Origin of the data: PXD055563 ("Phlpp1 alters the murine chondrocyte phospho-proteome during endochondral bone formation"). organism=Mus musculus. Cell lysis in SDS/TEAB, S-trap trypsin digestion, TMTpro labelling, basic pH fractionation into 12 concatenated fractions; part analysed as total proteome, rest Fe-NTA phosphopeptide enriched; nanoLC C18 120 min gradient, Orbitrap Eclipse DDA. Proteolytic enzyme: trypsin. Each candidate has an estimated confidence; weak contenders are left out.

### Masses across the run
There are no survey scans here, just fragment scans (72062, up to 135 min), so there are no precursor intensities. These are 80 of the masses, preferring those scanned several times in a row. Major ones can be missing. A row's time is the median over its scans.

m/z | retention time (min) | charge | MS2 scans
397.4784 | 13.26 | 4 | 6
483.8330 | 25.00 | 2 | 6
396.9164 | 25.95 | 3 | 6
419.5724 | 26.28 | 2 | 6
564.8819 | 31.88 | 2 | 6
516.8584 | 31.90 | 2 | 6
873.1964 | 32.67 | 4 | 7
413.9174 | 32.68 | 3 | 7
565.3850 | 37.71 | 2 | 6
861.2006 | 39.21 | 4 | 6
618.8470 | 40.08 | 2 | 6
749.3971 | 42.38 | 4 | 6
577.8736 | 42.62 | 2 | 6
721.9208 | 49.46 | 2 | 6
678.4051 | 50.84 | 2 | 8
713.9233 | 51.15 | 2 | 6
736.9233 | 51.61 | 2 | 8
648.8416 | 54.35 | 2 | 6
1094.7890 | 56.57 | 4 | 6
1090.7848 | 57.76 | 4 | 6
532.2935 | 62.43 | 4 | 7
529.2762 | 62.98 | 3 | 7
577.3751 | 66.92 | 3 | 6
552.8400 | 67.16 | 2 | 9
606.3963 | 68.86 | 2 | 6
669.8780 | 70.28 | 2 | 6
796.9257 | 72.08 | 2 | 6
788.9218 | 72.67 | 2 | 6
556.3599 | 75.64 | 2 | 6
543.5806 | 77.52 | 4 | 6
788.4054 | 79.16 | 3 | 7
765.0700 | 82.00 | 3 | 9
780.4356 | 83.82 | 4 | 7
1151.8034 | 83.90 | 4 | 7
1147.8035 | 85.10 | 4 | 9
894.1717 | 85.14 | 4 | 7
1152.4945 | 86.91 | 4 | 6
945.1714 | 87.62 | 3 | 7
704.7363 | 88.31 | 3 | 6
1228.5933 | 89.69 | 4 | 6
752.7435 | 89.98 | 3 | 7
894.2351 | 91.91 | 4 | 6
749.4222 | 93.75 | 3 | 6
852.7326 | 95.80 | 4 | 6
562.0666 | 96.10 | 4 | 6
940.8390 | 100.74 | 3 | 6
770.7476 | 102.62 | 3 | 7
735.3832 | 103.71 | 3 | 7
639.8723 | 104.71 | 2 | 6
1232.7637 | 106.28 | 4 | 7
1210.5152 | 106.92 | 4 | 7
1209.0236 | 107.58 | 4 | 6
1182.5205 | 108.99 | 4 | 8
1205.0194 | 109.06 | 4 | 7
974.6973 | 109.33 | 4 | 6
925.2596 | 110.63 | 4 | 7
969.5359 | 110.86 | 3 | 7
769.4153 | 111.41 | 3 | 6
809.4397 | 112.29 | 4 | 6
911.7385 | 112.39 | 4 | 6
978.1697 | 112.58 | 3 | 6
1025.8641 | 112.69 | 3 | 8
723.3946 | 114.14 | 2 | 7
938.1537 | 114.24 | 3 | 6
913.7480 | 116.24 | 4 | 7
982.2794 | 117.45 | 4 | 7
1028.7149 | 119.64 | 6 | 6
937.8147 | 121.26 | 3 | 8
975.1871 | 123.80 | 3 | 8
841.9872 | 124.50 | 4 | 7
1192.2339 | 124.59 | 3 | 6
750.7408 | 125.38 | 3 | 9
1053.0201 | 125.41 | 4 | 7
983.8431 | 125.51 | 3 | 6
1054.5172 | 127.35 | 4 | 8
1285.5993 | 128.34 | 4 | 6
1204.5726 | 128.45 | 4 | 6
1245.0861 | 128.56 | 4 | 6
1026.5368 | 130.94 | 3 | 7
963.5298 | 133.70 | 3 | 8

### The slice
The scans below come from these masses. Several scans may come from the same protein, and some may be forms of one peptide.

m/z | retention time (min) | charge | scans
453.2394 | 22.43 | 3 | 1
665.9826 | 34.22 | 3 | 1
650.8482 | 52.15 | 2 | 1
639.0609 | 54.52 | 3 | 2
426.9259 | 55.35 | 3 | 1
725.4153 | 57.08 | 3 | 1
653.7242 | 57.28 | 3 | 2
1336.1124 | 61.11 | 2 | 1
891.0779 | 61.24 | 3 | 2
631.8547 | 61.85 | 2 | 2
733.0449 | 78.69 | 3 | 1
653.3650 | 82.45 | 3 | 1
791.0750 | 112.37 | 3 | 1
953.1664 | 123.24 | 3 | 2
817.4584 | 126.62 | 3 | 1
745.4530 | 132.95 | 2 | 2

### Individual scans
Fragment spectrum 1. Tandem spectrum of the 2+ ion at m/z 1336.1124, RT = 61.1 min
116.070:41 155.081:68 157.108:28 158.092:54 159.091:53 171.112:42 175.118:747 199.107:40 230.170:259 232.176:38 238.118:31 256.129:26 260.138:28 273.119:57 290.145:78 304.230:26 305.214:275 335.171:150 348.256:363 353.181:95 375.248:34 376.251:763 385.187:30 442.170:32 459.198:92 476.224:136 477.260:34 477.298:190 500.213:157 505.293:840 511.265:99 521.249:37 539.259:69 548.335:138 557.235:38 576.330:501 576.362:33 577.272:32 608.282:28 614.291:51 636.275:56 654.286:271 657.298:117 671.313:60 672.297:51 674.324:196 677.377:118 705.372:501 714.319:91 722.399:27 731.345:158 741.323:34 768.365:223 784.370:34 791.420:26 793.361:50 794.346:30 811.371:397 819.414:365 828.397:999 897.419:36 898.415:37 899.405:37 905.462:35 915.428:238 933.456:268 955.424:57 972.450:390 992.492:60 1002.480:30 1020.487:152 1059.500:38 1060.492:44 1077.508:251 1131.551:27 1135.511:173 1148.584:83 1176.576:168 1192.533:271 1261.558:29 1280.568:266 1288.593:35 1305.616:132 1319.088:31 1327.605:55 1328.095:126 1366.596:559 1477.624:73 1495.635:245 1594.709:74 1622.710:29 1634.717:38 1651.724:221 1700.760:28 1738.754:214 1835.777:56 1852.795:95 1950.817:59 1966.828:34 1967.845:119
Annotated peaks:
int. PG: 155.081
y1-H2O+: 157.108
y1-NH3+: 158.092
immonium W: 159.091
int. PT-CO: 171.112
y1+: 175.118
int. PT: 199.107
int. GPT-H2O: 238.118
int. GPT: 256.129
y2-NH3+: 273.119
y2+: 290.145
whole tag: 305.214
a1+: 348.256
int. PGPT: 353.181
b1+: 376.251
int. PTW: 385.187
y3-NH3+: 459.198
y3+: 476.224
a2+: 477.298
int. PTWD: 500.213
b2+: 505.293
int. PGPTW: 539.259
a3+: 548.335
b3+: 576.330
y4+: 577.272
int. PGPTWD: 654.286
y5-NH3+: 657.298
y5+: 674.324
a4+: 677.377
b4+: 705.372
y6-NH3+: 714.319
y6+: 731.345
a5+: 791.420
y7-NH3+: 811.371
b5+: 819.414
y7+: 828.397
y8-H2O+: 897.419
y8-H2O+ M+1: 898.415
a6+: 905.462
y8+: 915.428
b6+: 933.456
y9-NH3+: 955.424
y9+: 972.450
a7+: 992.492
b7-H2O+: 1002.480
b7+: 1020.487
b8-H2O+: 1059.500
b8-NH3+: 1060.492
b8+: 1077.508
y10+: 1135.511
a9+: 1148.584
b9+: 1176.576
y11+: 1192.533
y12-H2O+: 1261.558
b10-NH3+: 1288.593
b10+: 1305.616
p-NH3++: 1327.605
y13+: 1366.596
y14-H2O+: 1477.624
y14+: 1495.635
y15+: 1594.709
y16-NH3+: 1634.717
y16+: 1651.724
y17+: 1738.754
y18-NH3+: 1835.777
y18+: 1852.795
y19+: 1966.828
Call: (tmtpro)-AEAENNSGVESSGYGSPGPTWDR, high, 99%

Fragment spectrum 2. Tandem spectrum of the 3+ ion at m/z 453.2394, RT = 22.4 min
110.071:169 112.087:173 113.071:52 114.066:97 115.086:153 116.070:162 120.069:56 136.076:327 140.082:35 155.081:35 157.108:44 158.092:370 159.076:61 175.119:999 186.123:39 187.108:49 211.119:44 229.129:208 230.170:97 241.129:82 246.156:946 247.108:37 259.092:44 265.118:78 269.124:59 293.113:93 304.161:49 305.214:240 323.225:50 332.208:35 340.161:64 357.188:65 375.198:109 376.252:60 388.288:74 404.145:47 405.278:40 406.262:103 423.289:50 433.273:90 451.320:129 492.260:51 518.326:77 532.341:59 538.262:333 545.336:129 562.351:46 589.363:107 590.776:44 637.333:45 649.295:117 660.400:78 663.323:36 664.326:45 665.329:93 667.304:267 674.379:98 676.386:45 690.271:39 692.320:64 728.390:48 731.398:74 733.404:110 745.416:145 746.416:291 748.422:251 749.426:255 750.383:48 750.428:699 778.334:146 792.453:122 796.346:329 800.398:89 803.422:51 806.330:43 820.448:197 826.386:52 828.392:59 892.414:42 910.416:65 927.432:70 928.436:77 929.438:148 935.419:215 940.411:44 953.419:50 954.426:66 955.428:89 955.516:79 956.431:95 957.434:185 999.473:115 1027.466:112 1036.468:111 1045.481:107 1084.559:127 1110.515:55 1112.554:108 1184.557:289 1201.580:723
Annotated peaks:
immonium R-NH3: 112.087
immonium Y: 136.076
y1-H2O+: 157.108
y1-NH3+: 158.092
y1+: 175.119
y2-NH3+: 229.129
y2+: 246.156
whole tag: 305.214
y3-H2O+: 357.188
y3+: 375.198
b1+: 406.262
b5++: 492.260
y4+: 538.262
b2-NH3+: 545.336
y5-H2O+: 649.295
y5+: 667.304
b3-NH3+: 674.379
y6-H2O+: 778.334
a4+: 792.453
y6+: 796.346
b4-NH3+: 803.422
b4+: 820.448
y7-NH3+: 935.419
a6+: 1084.559
b6+: 1112.554
Call: (tmtpro)-TREEYEAR, high, 99%

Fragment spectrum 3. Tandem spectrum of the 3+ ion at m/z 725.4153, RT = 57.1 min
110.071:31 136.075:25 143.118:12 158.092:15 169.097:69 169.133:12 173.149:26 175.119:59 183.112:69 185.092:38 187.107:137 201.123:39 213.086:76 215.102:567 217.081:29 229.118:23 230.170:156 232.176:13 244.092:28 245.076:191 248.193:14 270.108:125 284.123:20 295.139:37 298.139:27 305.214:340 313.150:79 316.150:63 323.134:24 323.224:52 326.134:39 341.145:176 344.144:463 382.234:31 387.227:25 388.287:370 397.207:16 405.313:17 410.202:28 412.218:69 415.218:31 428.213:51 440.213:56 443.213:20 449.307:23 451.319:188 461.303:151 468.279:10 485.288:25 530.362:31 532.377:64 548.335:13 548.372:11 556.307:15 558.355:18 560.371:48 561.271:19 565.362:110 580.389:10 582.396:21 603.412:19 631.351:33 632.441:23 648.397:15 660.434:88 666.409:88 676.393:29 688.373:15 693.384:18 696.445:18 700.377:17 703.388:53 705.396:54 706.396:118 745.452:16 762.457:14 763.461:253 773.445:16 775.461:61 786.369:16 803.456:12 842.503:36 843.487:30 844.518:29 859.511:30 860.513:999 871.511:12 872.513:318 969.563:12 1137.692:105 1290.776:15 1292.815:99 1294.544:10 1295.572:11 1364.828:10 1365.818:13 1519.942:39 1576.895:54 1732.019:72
Annotated peaks:
int. PD-CO: 185.092
a2+: 187.107
int. EV-CO: 201.123
int. PD: 213.086
b2+: 215.102
int. DE-CO: 217.081
int. EV: 229.118
int. DGA: 244.092
int. DE: 245.076
int. PDG: 270.108
int. PTN-H2O: 295.139
whole tag: 305.214
int. PTN: 313.150
a3+: 316.150
b3-H2O+: 326.134
int. PDGA: 341.145
b3+: 344.144
y4++: 382.234
int. PPTN: 410.202
a4+: 415.218
int. PDGAV: 440.213
b4+: 443.213
y1+: 451.319
int. K(tmtpro)P: 530.362
int. VK(tmtpro): 532.377
y2-NH3+: 548.335
y2+: 565.362
int. AVK(tmtpro): 603.412
y3-H2O+: 648.397
int. GAVK(tmtpro): 660.434
y3+: 666.409
y7++: 696.445
b11++: 706.396
y4-H2O+: 745.452
y4+: 763.461
y5-H2O+: 842.503
y5-NH3+: 843.487
y5+: 860.513
int. PDGAVK(tmtpro): 872.513
y6+: 1292.815
y9+: 1519.942
y11+: 1732.019
Call: VDEVPDGAVK(tmtpro)PPTNK(tmtpro), high, 99%

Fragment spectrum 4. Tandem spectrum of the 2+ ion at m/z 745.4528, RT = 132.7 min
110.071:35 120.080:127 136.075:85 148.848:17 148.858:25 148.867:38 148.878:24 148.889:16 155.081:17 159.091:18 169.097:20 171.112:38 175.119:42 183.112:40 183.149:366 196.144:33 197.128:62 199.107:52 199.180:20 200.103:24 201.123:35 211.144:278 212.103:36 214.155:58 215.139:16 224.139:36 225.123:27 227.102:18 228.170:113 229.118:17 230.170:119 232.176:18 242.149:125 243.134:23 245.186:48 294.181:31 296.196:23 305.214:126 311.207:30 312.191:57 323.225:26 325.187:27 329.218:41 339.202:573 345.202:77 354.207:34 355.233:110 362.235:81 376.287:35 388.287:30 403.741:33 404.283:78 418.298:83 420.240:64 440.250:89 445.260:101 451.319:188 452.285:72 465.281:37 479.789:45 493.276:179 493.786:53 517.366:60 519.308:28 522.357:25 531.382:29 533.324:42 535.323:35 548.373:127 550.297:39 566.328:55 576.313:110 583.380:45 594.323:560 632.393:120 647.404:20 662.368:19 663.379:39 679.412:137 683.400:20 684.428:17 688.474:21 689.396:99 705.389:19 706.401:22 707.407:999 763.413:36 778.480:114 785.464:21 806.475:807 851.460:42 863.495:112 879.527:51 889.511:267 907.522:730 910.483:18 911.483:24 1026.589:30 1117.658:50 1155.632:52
Annotated peaks:
int. TP-CO: 171.112
int. VT-H2O: 183.112
int. PL-CO: 183.149
int. TL-H2O: 197.128
int. TP: 199.107
int. VT: 201.123
int. PL: 211.144
int. LQ-CO: 214.155
int. TL: 215.139
int. LQ: 242.149
y2+: 245.186
int. TPL-H2O: 294.181
whole tag: 305.214
int. TPL: 312.191
int. PLQ: 339.202
y3-H2O+: 355.233
b1+: 362.235
int. TPLQ: 440.250
int. PLQL: 452.285
a2+: 465.281
b2+: 493.276
a3+: 566.328
b3-H2O+: 576.313
y5+: 583.380
b3+: 594.323
a4+: 679.412
y6+: 684.428
b4-H2O+: 689.396
b4+: 707.407
a5+: 778.480
b5+: 806.475
a6+: 879.527
b6-H2O+: 889.511
b6+: 907.522
b8+: 1117.658
Call: (tmtpro)-GMTLVTPLQLL, high, 99%

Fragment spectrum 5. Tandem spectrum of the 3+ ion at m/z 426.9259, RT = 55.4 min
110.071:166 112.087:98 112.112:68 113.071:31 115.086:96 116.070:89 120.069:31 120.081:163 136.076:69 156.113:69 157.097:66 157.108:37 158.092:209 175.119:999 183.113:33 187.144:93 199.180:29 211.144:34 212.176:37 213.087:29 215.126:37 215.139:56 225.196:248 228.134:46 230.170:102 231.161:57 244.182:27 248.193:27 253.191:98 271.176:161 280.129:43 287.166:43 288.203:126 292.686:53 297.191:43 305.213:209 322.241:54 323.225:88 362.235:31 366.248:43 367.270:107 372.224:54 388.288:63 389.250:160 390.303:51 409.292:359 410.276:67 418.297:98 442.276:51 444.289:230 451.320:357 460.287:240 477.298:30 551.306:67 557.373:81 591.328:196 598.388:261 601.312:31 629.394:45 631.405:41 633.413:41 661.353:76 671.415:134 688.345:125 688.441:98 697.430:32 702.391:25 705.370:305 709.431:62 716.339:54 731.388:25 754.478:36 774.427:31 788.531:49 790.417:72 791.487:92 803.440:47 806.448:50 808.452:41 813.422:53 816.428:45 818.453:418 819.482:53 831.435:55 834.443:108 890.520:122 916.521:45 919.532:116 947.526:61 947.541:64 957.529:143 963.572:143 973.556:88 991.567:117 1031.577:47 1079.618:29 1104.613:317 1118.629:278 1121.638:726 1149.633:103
Annotated peaks:
immonium R-NH3: 112.087
y1-H2O+: 157.108
y1-NH3+: 158.092
y1+: 175.119
b1++: 231.161
y2-NH3+: 271.176
y2+: 288.203
whole tag: 305.213
y3-NH3+: 372.224
y3+: 389.250
y4-H2O+: 442.276
y4+: 460.287
b2-NH3+: 557.373
y5+: 591.328
b3-NH3+: 671.415
y6-NH3+: 688.345
b3+: 688.441
y6+: 705.370
a4+: 791.487
y7+: 818.453
b4+: 819.482
b5+: 890.520
a6+: 963.572
b6-H2O+: 973.556
b6+: 991.567
Call: (tmtpro)-RLNMATLR, high, 99%

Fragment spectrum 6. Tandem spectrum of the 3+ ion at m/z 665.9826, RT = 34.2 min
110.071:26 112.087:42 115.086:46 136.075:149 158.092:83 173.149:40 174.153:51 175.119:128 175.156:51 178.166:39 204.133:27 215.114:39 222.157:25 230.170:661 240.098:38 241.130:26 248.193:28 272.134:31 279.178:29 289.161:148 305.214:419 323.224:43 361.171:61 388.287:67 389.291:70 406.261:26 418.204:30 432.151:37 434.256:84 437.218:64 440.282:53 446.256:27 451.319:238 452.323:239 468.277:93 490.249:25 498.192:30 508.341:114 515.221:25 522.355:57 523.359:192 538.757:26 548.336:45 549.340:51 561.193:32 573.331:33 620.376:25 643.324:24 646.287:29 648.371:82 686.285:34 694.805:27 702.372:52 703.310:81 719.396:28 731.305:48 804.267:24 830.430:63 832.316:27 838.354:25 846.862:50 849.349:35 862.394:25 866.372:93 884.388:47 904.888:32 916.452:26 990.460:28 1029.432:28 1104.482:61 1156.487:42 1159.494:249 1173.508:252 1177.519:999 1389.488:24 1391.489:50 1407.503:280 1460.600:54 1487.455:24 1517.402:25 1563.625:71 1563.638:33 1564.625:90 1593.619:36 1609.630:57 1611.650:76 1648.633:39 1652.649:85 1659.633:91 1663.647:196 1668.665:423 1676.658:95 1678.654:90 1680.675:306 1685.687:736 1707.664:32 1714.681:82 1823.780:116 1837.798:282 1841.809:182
Annotated peaks: no assignments
Call: not identified

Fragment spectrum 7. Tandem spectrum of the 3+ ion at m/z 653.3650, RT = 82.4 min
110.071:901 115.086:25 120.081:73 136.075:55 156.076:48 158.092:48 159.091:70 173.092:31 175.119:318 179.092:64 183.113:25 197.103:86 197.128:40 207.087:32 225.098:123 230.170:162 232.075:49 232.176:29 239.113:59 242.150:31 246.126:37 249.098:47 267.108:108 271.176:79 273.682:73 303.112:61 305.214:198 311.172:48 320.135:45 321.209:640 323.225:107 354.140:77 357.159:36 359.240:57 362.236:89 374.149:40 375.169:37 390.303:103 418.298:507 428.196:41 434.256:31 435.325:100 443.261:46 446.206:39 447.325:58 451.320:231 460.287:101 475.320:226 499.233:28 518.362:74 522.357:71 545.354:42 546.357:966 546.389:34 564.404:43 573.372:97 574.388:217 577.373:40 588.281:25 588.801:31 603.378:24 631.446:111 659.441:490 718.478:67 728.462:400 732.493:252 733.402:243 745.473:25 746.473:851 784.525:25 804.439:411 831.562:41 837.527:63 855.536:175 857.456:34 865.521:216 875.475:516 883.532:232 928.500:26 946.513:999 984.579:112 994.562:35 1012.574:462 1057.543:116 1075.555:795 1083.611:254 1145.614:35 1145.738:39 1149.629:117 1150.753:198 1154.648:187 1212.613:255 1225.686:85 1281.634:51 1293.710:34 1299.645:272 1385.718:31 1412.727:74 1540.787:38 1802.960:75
Annotated peaks:
immonium H: 110.071
y1-NH3+: 158.092
int. TA: 173.092
y1+: 175.119
int. SH-CO: 197.103
int. SH-H2O: 207.087
int. SH: 225.098
int. AC(cam): 232.075
int. HE-CO: 239.113
int. QI: 242.150
int. HE-H2O: 249.098
int. HE: 267.108
y2-NH3+: 271.176
int. AAC(cam): 303.112
whole tag: 305.214
int. SHE: 354.140
int. C(cam)IT-H2O: 357.159
y3+: 359.240
int. AAAC(cam): 374.149
int. C(cam)IT: 375.169
a1+: 390.303
b1+: 418.298
y4-NH3+: 443.261
int. AC(cam)IT: 446.206
y4+: 460.287
a2+: 518.362
b2+: 546.357
y5+: 573.372
a3+: 631.446
b3+: 659.441
a4+: 718.478
b4-H2O+: 728.462
y6+: 733.402
b4+: 746.473
y7+: 804.439
a5+: 855.536
b5-H2O+: 865.521
y8+: 875.475
b5+: 883.532
y9-H2O+: 928.500
y9+: 946.513
a6+: 984.579
b6-H2O+: 994.562
b6+: 1012.574
y10-H2O+: 1057.543
y10+: 1075.555
b7+: 1083.611
b8+: 1154.648
y11+: 1212.613
b9+: 1225.686
y12-H2O+: 1281.634
y12+: 1299.645
b10+: 1385.718
y13+: 1412.727
y14+: 1540.787
Call: (tmtpro)-LQISHEAAAC(cam)ITALR, high, 99%

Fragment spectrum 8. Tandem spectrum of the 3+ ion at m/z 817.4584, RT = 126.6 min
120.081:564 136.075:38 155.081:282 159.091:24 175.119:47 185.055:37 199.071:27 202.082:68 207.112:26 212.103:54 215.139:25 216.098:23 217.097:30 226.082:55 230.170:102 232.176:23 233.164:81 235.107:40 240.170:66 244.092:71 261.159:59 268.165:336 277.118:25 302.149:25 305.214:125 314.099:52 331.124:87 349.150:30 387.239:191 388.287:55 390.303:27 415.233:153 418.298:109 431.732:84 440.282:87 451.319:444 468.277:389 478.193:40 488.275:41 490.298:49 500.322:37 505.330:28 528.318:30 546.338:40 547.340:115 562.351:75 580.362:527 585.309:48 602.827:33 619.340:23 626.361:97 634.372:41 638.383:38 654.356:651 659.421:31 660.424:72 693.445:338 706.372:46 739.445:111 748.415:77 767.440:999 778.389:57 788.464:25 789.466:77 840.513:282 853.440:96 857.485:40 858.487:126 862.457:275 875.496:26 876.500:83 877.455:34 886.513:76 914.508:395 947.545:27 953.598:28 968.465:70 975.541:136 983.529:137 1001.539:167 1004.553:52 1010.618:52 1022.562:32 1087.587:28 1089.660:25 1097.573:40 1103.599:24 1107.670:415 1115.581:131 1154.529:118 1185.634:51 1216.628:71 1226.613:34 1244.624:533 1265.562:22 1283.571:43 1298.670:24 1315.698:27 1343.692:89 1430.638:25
Annotated peaks:
immonium F: 120.081
immonium Y: 136.075
int. PG: 155.081
immonium W: 159.091
int. SN: 202.082
int. FS-CO: 207.112
int. NE-CO: 216.098
int. FS-H2O: 217.097
int. NE-H2O: 226.082
int. LF-CO: 233.164
int. FS: 235.107
int. NE: 244.092
int. LF: 261.159
int. PGL: 268.165
whole tag: 305.214
int. SNE: 331.124
int. FSN: 349.150
int. PGLF: 415.233
a1+: 440.282
y1+: 451.319
b1+: 468.277
int. FSNE: 478.193
int. PGLFI: 528.318
y2-H2O+: 562.351
y2+: 580.362
a2+: 626.361
b2+: 654.356
y3+: 693.445
a3+: 739.445
b3+: 767.440
y4+: 840.513
a4+: 886.513
b4+: 914.508
y5+: 953.598
b5-H2O+: 983.529
b5+: 1001.539
y6+: 1010.618
a6+: 1087.587
y7-H2O+: 1089.660
b6-H2O+: 1097.573
y7+: 1107.670
b6+: 1115.581
a7+: 1216.628
b7-H2O+: 1226.613
b7+: 1244.624
a8+: 1315.698
b8+: 1343.692
Call: (tmtpro)-YWLFSNEVPGLFIEK(tmtpro), high, 99%
Likely interfering peptide: (tmtpro)-IEIESFFEGEDFSETLTR, charge 3, m/z 818.41; its peaks: y1+ 175.119, y4+ 490.298, b2+ 547.340, y5+ 619.340, b3+ 660.424, y6+ 706.372, b4+ 789.466, y7+ 853.440, b5+ 876.500, y8+ 968.465, y10+ 1154.529, y11+ 1283.571, y12+ 1430.638

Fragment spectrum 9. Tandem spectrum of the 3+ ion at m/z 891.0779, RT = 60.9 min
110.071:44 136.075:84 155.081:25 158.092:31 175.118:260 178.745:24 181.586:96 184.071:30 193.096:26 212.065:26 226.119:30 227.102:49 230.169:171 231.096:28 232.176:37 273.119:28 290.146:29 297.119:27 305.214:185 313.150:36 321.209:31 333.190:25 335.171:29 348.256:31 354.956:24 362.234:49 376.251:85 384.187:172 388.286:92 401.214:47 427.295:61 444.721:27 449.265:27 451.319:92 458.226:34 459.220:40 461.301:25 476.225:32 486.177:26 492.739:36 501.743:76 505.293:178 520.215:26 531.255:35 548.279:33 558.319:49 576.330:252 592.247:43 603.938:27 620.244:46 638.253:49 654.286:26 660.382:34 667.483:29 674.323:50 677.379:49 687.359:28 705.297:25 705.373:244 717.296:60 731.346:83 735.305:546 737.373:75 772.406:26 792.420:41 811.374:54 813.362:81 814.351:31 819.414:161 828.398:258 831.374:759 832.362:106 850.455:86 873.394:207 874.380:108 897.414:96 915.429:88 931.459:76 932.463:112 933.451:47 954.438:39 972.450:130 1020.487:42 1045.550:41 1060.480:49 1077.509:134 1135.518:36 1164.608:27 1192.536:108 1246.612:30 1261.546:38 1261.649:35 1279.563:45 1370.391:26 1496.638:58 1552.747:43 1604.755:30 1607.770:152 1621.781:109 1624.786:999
The same neutral mass as scan 1, in a different charge state and at about the same time. Shared peaks include scan 1's y3+, y5+, y6+, y7+, y8+, y9+, y10+ and y11+.
Annotated peaks:
immonium Y: 136.075
y1-NH3+: 158.092
y1+: 175.118
y2-NH3+: 273.119
y2+: 290.146
whole tag: 305.214
a1+: 348.256
b1+: 376.251
y3+: 476.225
b2+: 505.293
b3-H2O+: 558.319
b3+: 576.330
int. PGPTWD: 654.286
y5+: 674.323
a4+: 677.379
b4-H2O+: 687.359
b4+: 705.373
y6+: 731.346
y7-NH3+: 811.374
b5+: 819.414
y7+: 828.398
y8-H2O+: 897.414
y8+: 915.429
b6+: 933.451
y9-H2O+: 954.438
y9+: 972.450
b7+: 1020.487
b8-NH3+: 1060.480
b8+: 1077.509
y10+: 1135.518
y11+: 1192.536
y12-H2O+: 1261.546
y12+: 1279.563
Call: (tmtpro)-AEAENNSGVESSGYGSPGPTWDR, high, 99%

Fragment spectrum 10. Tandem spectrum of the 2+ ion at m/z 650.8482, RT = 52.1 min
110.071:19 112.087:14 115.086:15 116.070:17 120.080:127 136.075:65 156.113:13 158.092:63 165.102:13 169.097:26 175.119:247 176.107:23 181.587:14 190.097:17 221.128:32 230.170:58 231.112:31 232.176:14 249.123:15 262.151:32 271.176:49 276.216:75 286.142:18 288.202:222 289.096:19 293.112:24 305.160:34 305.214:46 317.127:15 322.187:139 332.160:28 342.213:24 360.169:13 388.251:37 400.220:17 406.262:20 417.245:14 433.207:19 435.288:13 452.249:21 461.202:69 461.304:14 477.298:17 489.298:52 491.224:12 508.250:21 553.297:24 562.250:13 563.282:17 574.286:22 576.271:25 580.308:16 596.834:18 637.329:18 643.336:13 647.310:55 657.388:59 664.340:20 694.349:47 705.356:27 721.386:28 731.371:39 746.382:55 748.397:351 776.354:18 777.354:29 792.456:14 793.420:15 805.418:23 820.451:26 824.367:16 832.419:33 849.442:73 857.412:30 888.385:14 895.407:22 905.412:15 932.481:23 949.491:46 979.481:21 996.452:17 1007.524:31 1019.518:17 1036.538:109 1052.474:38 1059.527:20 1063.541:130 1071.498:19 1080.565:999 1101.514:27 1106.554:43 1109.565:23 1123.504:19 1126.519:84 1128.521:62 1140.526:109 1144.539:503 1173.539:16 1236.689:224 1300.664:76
Annotated peaks:
immonium R-NH3: 112.087
immonium Y: 136.075
y1-NH3+: 158.092
y1+: 175.119
y2-NH3+: 271.176
y2+: 288.202
whole tag: 305.214
int. PAY: 332.160
y3-NH3+: 400.220
y3+: 417.245
int. TPAY: 433.207
b1+: 452.249
int. PAYE: 461.202
b2-CH4SO+: 489.298
b2+: 553.297
y4-NH3+: 563.282
int. PAYEI: 574.286
y4+: 580.308
b4-CH4SO+: 657.388
b4+: 721.386
y6-NH3+: 731.371
y6+: 748.397
b5-CH4SO+: 820.451
y7-NH3+: 832.419
y7+: 849.442
b6-CH4SO+: 949.491
Call: (tmtpro)-M(ox)TPAYEIR, high, 99%
Likely interfering peptide: (tmtpro)-TAC(cam)GVGEFR, charge 2, m/z 650.84; its peaks: y2+ 322.187, b2+ 477.298, y4+ 508.250, b3+ 637.329, y6+ 664.340, b4+ 694.349, b5+ 793.420, y7+ 824.367, y8+ 895.407, b7+ 979.481

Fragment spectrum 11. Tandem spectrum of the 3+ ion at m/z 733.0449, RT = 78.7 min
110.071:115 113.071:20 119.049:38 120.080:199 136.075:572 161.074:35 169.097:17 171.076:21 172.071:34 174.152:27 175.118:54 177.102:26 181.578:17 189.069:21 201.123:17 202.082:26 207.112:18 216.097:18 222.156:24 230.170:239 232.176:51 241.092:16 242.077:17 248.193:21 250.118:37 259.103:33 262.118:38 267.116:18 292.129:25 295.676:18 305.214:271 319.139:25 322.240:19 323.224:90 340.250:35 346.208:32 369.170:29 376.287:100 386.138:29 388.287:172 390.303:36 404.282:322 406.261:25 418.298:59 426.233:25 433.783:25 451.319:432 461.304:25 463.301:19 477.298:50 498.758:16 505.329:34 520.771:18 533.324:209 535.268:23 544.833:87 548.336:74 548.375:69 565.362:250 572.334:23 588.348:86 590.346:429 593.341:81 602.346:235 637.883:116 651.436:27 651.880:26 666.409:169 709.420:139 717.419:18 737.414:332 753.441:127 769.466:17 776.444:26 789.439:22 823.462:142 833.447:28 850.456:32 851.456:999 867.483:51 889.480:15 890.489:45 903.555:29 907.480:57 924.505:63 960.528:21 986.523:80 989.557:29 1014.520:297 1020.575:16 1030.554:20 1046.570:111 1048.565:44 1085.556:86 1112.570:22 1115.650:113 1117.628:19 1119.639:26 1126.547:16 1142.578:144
Annotated peaks:
immonium F: 120.080
immonium Y: 136.075
int. GM-CO: 161.074
int. GN: 172.071
int. GM: 189.069
int. NS: 202.082
int. TN: 216.097
int. GNS-H2O: 241.092
int. GNS: 259.103
int. FN: 262.118
int. YAG: 292.129
whole tag: 305.214
int. GFN: 319.139
a1+: 376.287
b1+: 404.282
y1+: 451.319
a2+: 505.329
b2+: 533.324
y2-NH3+: 548.336
y2+: 565.362
b3-H2O+: 572.334
b3+: 590.346
y3+: 666.409
a4+: 709.420
b4+: 737.414
y4+: 753.441
a5+: 823.462
b5-H2O+: 833.447
y5-NH3+: 850.456
b5+: 851.456
y5+: 867.483
y6-NH3+: 907.480
y6+: 924.505
a6+: 986.523
b6+: 1014.520
b7+: 1085.556
y8+: 1112.570
b8+: 1142.578
Call: (tmtpro)-VEGFNYAGMGNSTNK(tmtpro), high, 99%
Likely interfering peptide: (tmtpro)-VGSLDNVGHLPAGGAVK(tmtpro), charge 3, m/z 733.76; its peaks: b2+ 461.304, b5+ 776.444, b6+ 890.489, y7+ 903.555, b7+ 989.557

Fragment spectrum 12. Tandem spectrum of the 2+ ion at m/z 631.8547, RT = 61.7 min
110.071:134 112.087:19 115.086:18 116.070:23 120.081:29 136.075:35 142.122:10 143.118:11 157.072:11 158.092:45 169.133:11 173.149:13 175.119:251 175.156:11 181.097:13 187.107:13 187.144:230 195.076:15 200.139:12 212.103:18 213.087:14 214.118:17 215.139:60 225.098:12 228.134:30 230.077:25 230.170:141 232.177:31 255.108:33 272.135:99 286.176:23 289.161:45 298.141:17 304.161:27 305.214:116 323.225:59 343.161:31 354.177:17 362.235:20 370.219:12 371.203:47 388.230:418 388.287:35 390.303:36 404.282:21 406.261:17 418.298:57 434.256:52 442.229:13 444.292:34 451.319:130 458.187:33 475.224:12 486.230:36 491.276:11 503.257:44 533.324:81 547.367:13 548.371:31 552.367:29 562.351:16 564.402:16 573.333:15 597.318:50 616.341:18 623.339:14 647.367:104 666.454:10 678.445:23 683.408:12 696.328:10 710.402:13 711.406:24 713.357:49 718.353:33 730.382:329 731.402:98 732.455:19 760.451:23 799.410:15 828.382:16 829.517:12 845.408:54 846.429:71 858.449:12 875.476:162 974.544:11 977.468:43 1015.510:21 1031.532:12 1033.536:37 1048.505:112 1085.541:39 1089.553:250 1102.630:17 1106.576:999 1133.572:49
Annotated peaks:
immonium R-NH3: 112.087
y1-NH3+: 158.092
y1+: 175.119
y2-NH3+: 272.135
y2+: 289.161
whole tag: 305.214
int. DNL: 343.161
y3-H2O+: 370.219
y3-NH3+: 371.203
y3+: 388.230
a1+: 390.303
b1+: 418.298
int. NLDV: 442.229
int. DNLD: 458.187
y4-NH3+: 486.230
y4+: 503.257
b2+: 533.324
y5+: 616.341
p-NH3++: 623.339
b3+: 647.367
y6-NH3+: 713.357
y6+: 730.382
a4+: 732.455
b4+: 760.451
y7-NH3+: 828.382
y7+: 845.408
b5-NH3+: 858.449
b5+: 875.476
b6+: 974.544
Call: (tmtpro)-IDNLDVNR, high, 99%

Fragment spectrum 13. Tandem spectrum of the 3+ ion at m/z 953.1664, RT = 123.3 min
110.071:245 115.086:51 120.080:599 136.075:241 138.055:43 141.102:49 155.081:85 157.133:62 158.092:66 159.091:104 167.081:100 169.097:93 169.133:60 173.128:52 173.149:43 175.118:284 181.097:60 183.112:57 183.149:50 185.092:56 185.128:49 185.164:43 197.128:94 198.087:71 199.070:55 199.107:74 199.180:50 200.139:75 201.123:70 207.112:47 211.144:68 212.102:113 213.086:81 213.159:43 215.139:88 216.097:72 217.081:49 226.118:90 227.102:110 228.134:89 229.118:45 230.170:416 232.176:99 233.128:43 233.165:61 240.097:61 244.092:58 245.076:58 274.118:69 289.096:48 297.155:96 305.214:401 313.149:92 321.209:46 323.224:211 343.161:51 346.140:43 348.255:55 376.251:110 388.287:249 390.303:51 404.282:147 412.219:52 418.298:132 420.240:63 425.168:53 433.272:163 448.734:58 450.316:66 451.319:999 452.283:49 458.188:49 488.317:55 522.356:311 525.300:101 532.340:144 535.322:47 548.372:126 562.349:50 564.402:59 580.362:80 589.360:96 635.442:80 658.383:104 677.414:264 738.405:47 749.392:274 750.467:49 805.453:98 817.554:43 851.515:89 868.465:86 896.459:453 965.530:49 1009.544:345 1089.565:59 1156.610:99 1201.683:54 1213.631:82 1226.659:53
Annotated peaks:
immonium F: 120.080
int. GC(cam)A: 289.096
whole tag: 305.214
b1+: 433.272
y1+: 451.319
y2+: 522.356
b2+: 532.340
b3+: 589.360
y3+: 635.442
b4+: 749.392
y4+: 750.467
y5+: 851.515
a5+: 868.465
b5+: 896.459
b6+: 1009.544
b7+: 1156.610
b8+: 1213.631
Call: (tmtpro)-QVGC(cam)FLFGC(cam)AISQSFTDIAK(tmtpro), high, 99%

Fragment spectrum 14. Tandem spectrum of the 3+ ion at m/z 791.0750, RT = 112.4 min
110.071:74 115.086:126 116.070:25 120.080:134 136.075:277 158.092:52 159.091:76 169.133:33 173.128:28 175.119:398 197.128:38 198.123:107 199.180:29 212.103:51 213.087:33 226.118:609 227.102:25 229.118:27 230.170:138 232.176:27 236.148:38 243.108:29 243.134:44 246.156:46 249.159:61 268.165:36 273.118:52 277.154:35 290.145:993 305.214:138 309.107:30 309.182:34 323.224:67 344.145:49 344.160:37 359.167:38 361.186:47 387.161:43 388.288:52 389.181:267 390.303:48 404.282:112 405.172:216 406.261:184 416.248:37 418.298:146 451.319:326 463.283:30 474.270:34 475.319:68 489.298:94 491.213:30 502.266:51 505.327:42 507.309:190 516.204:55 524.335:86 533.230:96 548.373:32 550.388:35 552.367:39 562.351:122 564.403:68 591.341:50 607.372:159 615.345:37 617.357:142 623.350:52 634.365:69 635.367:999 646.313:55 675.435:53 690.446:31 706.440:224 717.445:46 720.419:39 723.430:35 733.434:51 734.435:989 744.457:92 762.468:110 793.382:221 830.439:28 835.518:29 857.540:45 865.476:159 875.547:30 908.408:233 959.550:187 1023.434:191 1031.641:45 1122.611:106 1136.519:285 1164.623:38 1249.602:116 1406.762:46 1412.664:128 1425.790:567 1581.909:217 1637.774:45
Annotated peaks:
immonium F: 120.080
immonium Y: 136.075
y1-NH3+: 158.092
int. VP-CO: 169.133
y1+: 175.119
int. VP: 197.128
int. PQ-CO: 198.123
int. PQ: 226.118
int. LD: 229.118
int. YI-CO: 249.159
y2-NH3+: 273.118
int. YI: 277.154
y2+: 290.145
whole tag: 305.214
int. LDD: 344.145
y3-H2O+: 387.161
int. PQY: 389.181
y3+: 405.172
b1+: 406.261
b2-H2O+: 489.298
int. LDDF: 491.213
int. PQYI: 502.266
b2+: 507.309
y4-NH3+: 516.204
y4+: 533.230
a3+: 607.372
int. PQYIL: 615.345
b3-H2O+: 617.357
b3+: 635.367
y5+: 646.313
a4+: 706.440
b4+: 734.435
y6+: 793.382
y7+: 908.408
b6+: 959.550
y8+: 1023.434
b7+: 1122.611
y9+: 1136.519
y10+: 1249.602
y11+: 1412.664
y13+: 1637.774
Call: (tmtpro)-TTQVPQYILDDFIQN(deam)DR, high, 99%

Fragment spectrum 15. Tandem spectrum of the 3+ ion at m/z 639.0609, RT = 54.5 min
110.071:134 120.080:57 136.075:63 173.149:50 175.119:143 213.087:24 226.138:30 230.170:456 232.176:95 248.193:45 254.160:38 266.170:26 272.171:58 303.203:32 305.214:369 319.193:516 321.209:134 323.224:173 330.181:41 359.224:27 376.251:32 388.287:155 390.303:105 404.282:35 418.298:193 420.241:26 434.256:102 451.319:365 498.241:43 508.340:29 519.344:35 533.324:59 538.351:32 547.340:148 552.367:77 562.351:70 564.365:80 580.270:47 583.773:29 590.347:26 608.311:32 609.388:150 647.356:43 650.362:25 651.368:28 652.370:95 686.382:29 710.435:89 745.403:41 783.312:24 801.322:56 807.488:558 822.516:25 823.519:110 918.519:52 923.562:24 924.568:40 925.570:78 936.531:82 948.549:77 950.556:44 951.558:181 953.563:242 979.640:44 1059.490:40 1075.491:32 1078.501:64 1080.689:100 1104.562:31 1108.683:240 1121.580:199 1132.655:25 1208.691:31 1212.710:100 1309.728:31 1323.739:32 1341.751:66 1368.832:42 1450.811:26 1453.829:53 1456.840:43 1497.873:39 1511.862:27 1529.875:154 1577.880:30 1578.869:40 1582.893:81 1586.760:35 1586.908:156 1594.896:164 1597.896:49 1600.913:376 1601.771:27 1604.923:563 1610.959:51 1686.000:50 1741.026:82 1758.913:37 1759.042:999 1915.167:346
Annotated peaks:
whole tag: 305.214
a1+: 390.303
b1+: 418.298
y1+: 451.319
a2+: 519.344
b2+: 547.340
y2+: 552.367
y3+: 609.388
y4+: 710.435
y5+: 807.488
y6-H2O+: 918.519
y6+: 936.531
b3+: 979.640
a4+: 1080.689
b4+: 1108.683
y7+: 1368.832
y8+: 1497.873
p+: 1915.167
Call: (tmtpro)-LEK(tmtpro)EPTGTK(tmtpro), high, 99%

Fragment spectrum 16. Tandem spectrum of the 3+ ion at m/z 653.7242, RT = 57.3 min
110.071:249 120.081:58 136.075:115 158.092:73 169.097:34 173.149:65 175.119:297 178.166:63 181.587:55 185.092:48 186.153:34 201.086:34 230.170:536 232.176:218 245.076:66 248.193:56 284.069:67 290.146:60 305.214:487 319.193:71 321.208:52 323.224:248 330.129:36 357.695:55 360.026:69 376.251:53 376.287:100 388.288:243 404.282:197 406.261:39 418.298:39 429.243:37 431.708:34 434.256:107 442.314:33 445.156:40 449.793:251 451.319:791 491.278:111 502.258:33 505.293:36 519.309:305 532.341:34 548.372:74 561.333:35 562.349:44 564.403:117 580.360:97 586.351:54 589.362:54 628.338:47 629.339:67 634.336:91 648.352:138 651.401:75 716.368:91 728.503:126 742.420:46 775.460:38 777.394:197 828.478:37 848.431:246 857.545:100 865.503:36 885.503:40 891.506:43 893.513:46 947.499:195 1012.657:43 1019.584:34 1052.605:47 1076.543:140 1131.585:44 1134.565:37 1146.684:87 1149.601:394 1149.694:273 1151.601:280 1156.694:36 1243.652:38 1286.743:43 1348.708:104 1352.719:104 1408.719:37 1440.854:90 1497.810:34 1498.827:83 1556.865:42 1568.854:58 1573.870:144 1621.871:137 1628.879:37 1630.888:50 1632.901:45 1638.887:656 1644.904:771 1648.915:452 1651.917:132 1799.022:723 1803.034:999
Annotated peaks:
whole tag: 305.214
a1+: 376.287
b1+: 404.282
y2++: 442.314
y1+: 451.319
b2+: 519.309
b3+: 648.352
b4+: 777.394
b5+: 848.431
b6+: 947.499
y3+: 1012.657
b7+: 1076.543
y7+: 1440.854
Call: (tmtpro)-VDEEAVEK(tmtpro)K(tmtpro), high, 99%

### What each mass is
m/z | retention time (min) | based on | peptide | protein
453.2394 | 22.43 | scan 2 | (tmtpro)-TREEYEAR | Baz1b
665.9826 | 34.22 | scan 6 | unknown | -
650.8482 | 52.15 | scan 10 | (tmtpro)-M(ox)TPAYEIR | Dhx9
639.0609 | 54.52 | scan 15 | (tmtpro)-LEK(tmtpro)EPTGTK(tmtpro) | Psip1
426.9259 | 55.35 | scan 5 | (tmtpro)-RLNMATLR | Dhx9
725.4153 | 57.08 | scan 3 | VDEVPDGAVK(tmtpro)PPTNK(tmtpro) | Psip1
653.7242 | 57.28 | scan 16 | (tmtpro)-VDEEAVEK(tmtpro)K(tmtpro) | Baz1b
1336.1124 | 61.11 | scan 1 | (tmtpro)-AEAENNSGVESSGYGSPGPTWDR | a variant or close relative of Dhx9
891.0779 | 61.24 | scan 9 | (tmtpro)-AEAENNSGVESSGYGSPGPTWDR | a variant or close relative of Dhx9
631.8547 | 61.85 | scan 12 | (tmtpro)-IDNLDVNR | Psip1
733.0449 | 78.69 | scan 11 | (tmtpro)-VEGFNYAGMGNSTNK(tmtpro) | Dhx9
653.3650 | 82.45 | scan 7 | (tmtpro)-LQISHEAAAC(cam)ITALR | a variant or close relative of Dhx9
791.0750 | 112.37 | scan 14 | (tmtpro)-TTQVPQYILDDFIQN(deam)DR | Dhx9
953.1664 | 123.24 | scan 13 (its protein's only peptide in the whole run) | (tmtpro)-QVGC(cam)FLFGC(cam)AISQSFTDIAK(tmtpro) | Plpp3 (rests on one peptide)
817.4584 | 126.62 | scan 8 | (tmtpro)-YWLFSNEVPGLFIEK(tmtpro) | Baz1b
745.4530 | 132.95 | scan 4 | (tmtpro)-GMTLVTPLQLL | Dhx9

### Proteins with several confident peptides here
- Scans 1, 4, 5, 7, 9, 10, 11 and 14: 7 peptides of ATP-dependent RNA helicase A (Dhx9, O70133) or of its close relatives.
- Scans 2, 8 and 16: 3 peptides of Tyrosine-protein kinase BAZ1B (Baz1b, Q9Z277). These scans cover residues 34-41, 143-151 and 913-927 of its 1479 residues.
- Scans 3, 12 and 15: 3 peptides of PC4 and SFRS1-interacting protein (Psip1, Q99JF8). These scans cover residues 25-39, 363-370 and 466-474 of its 528 residues.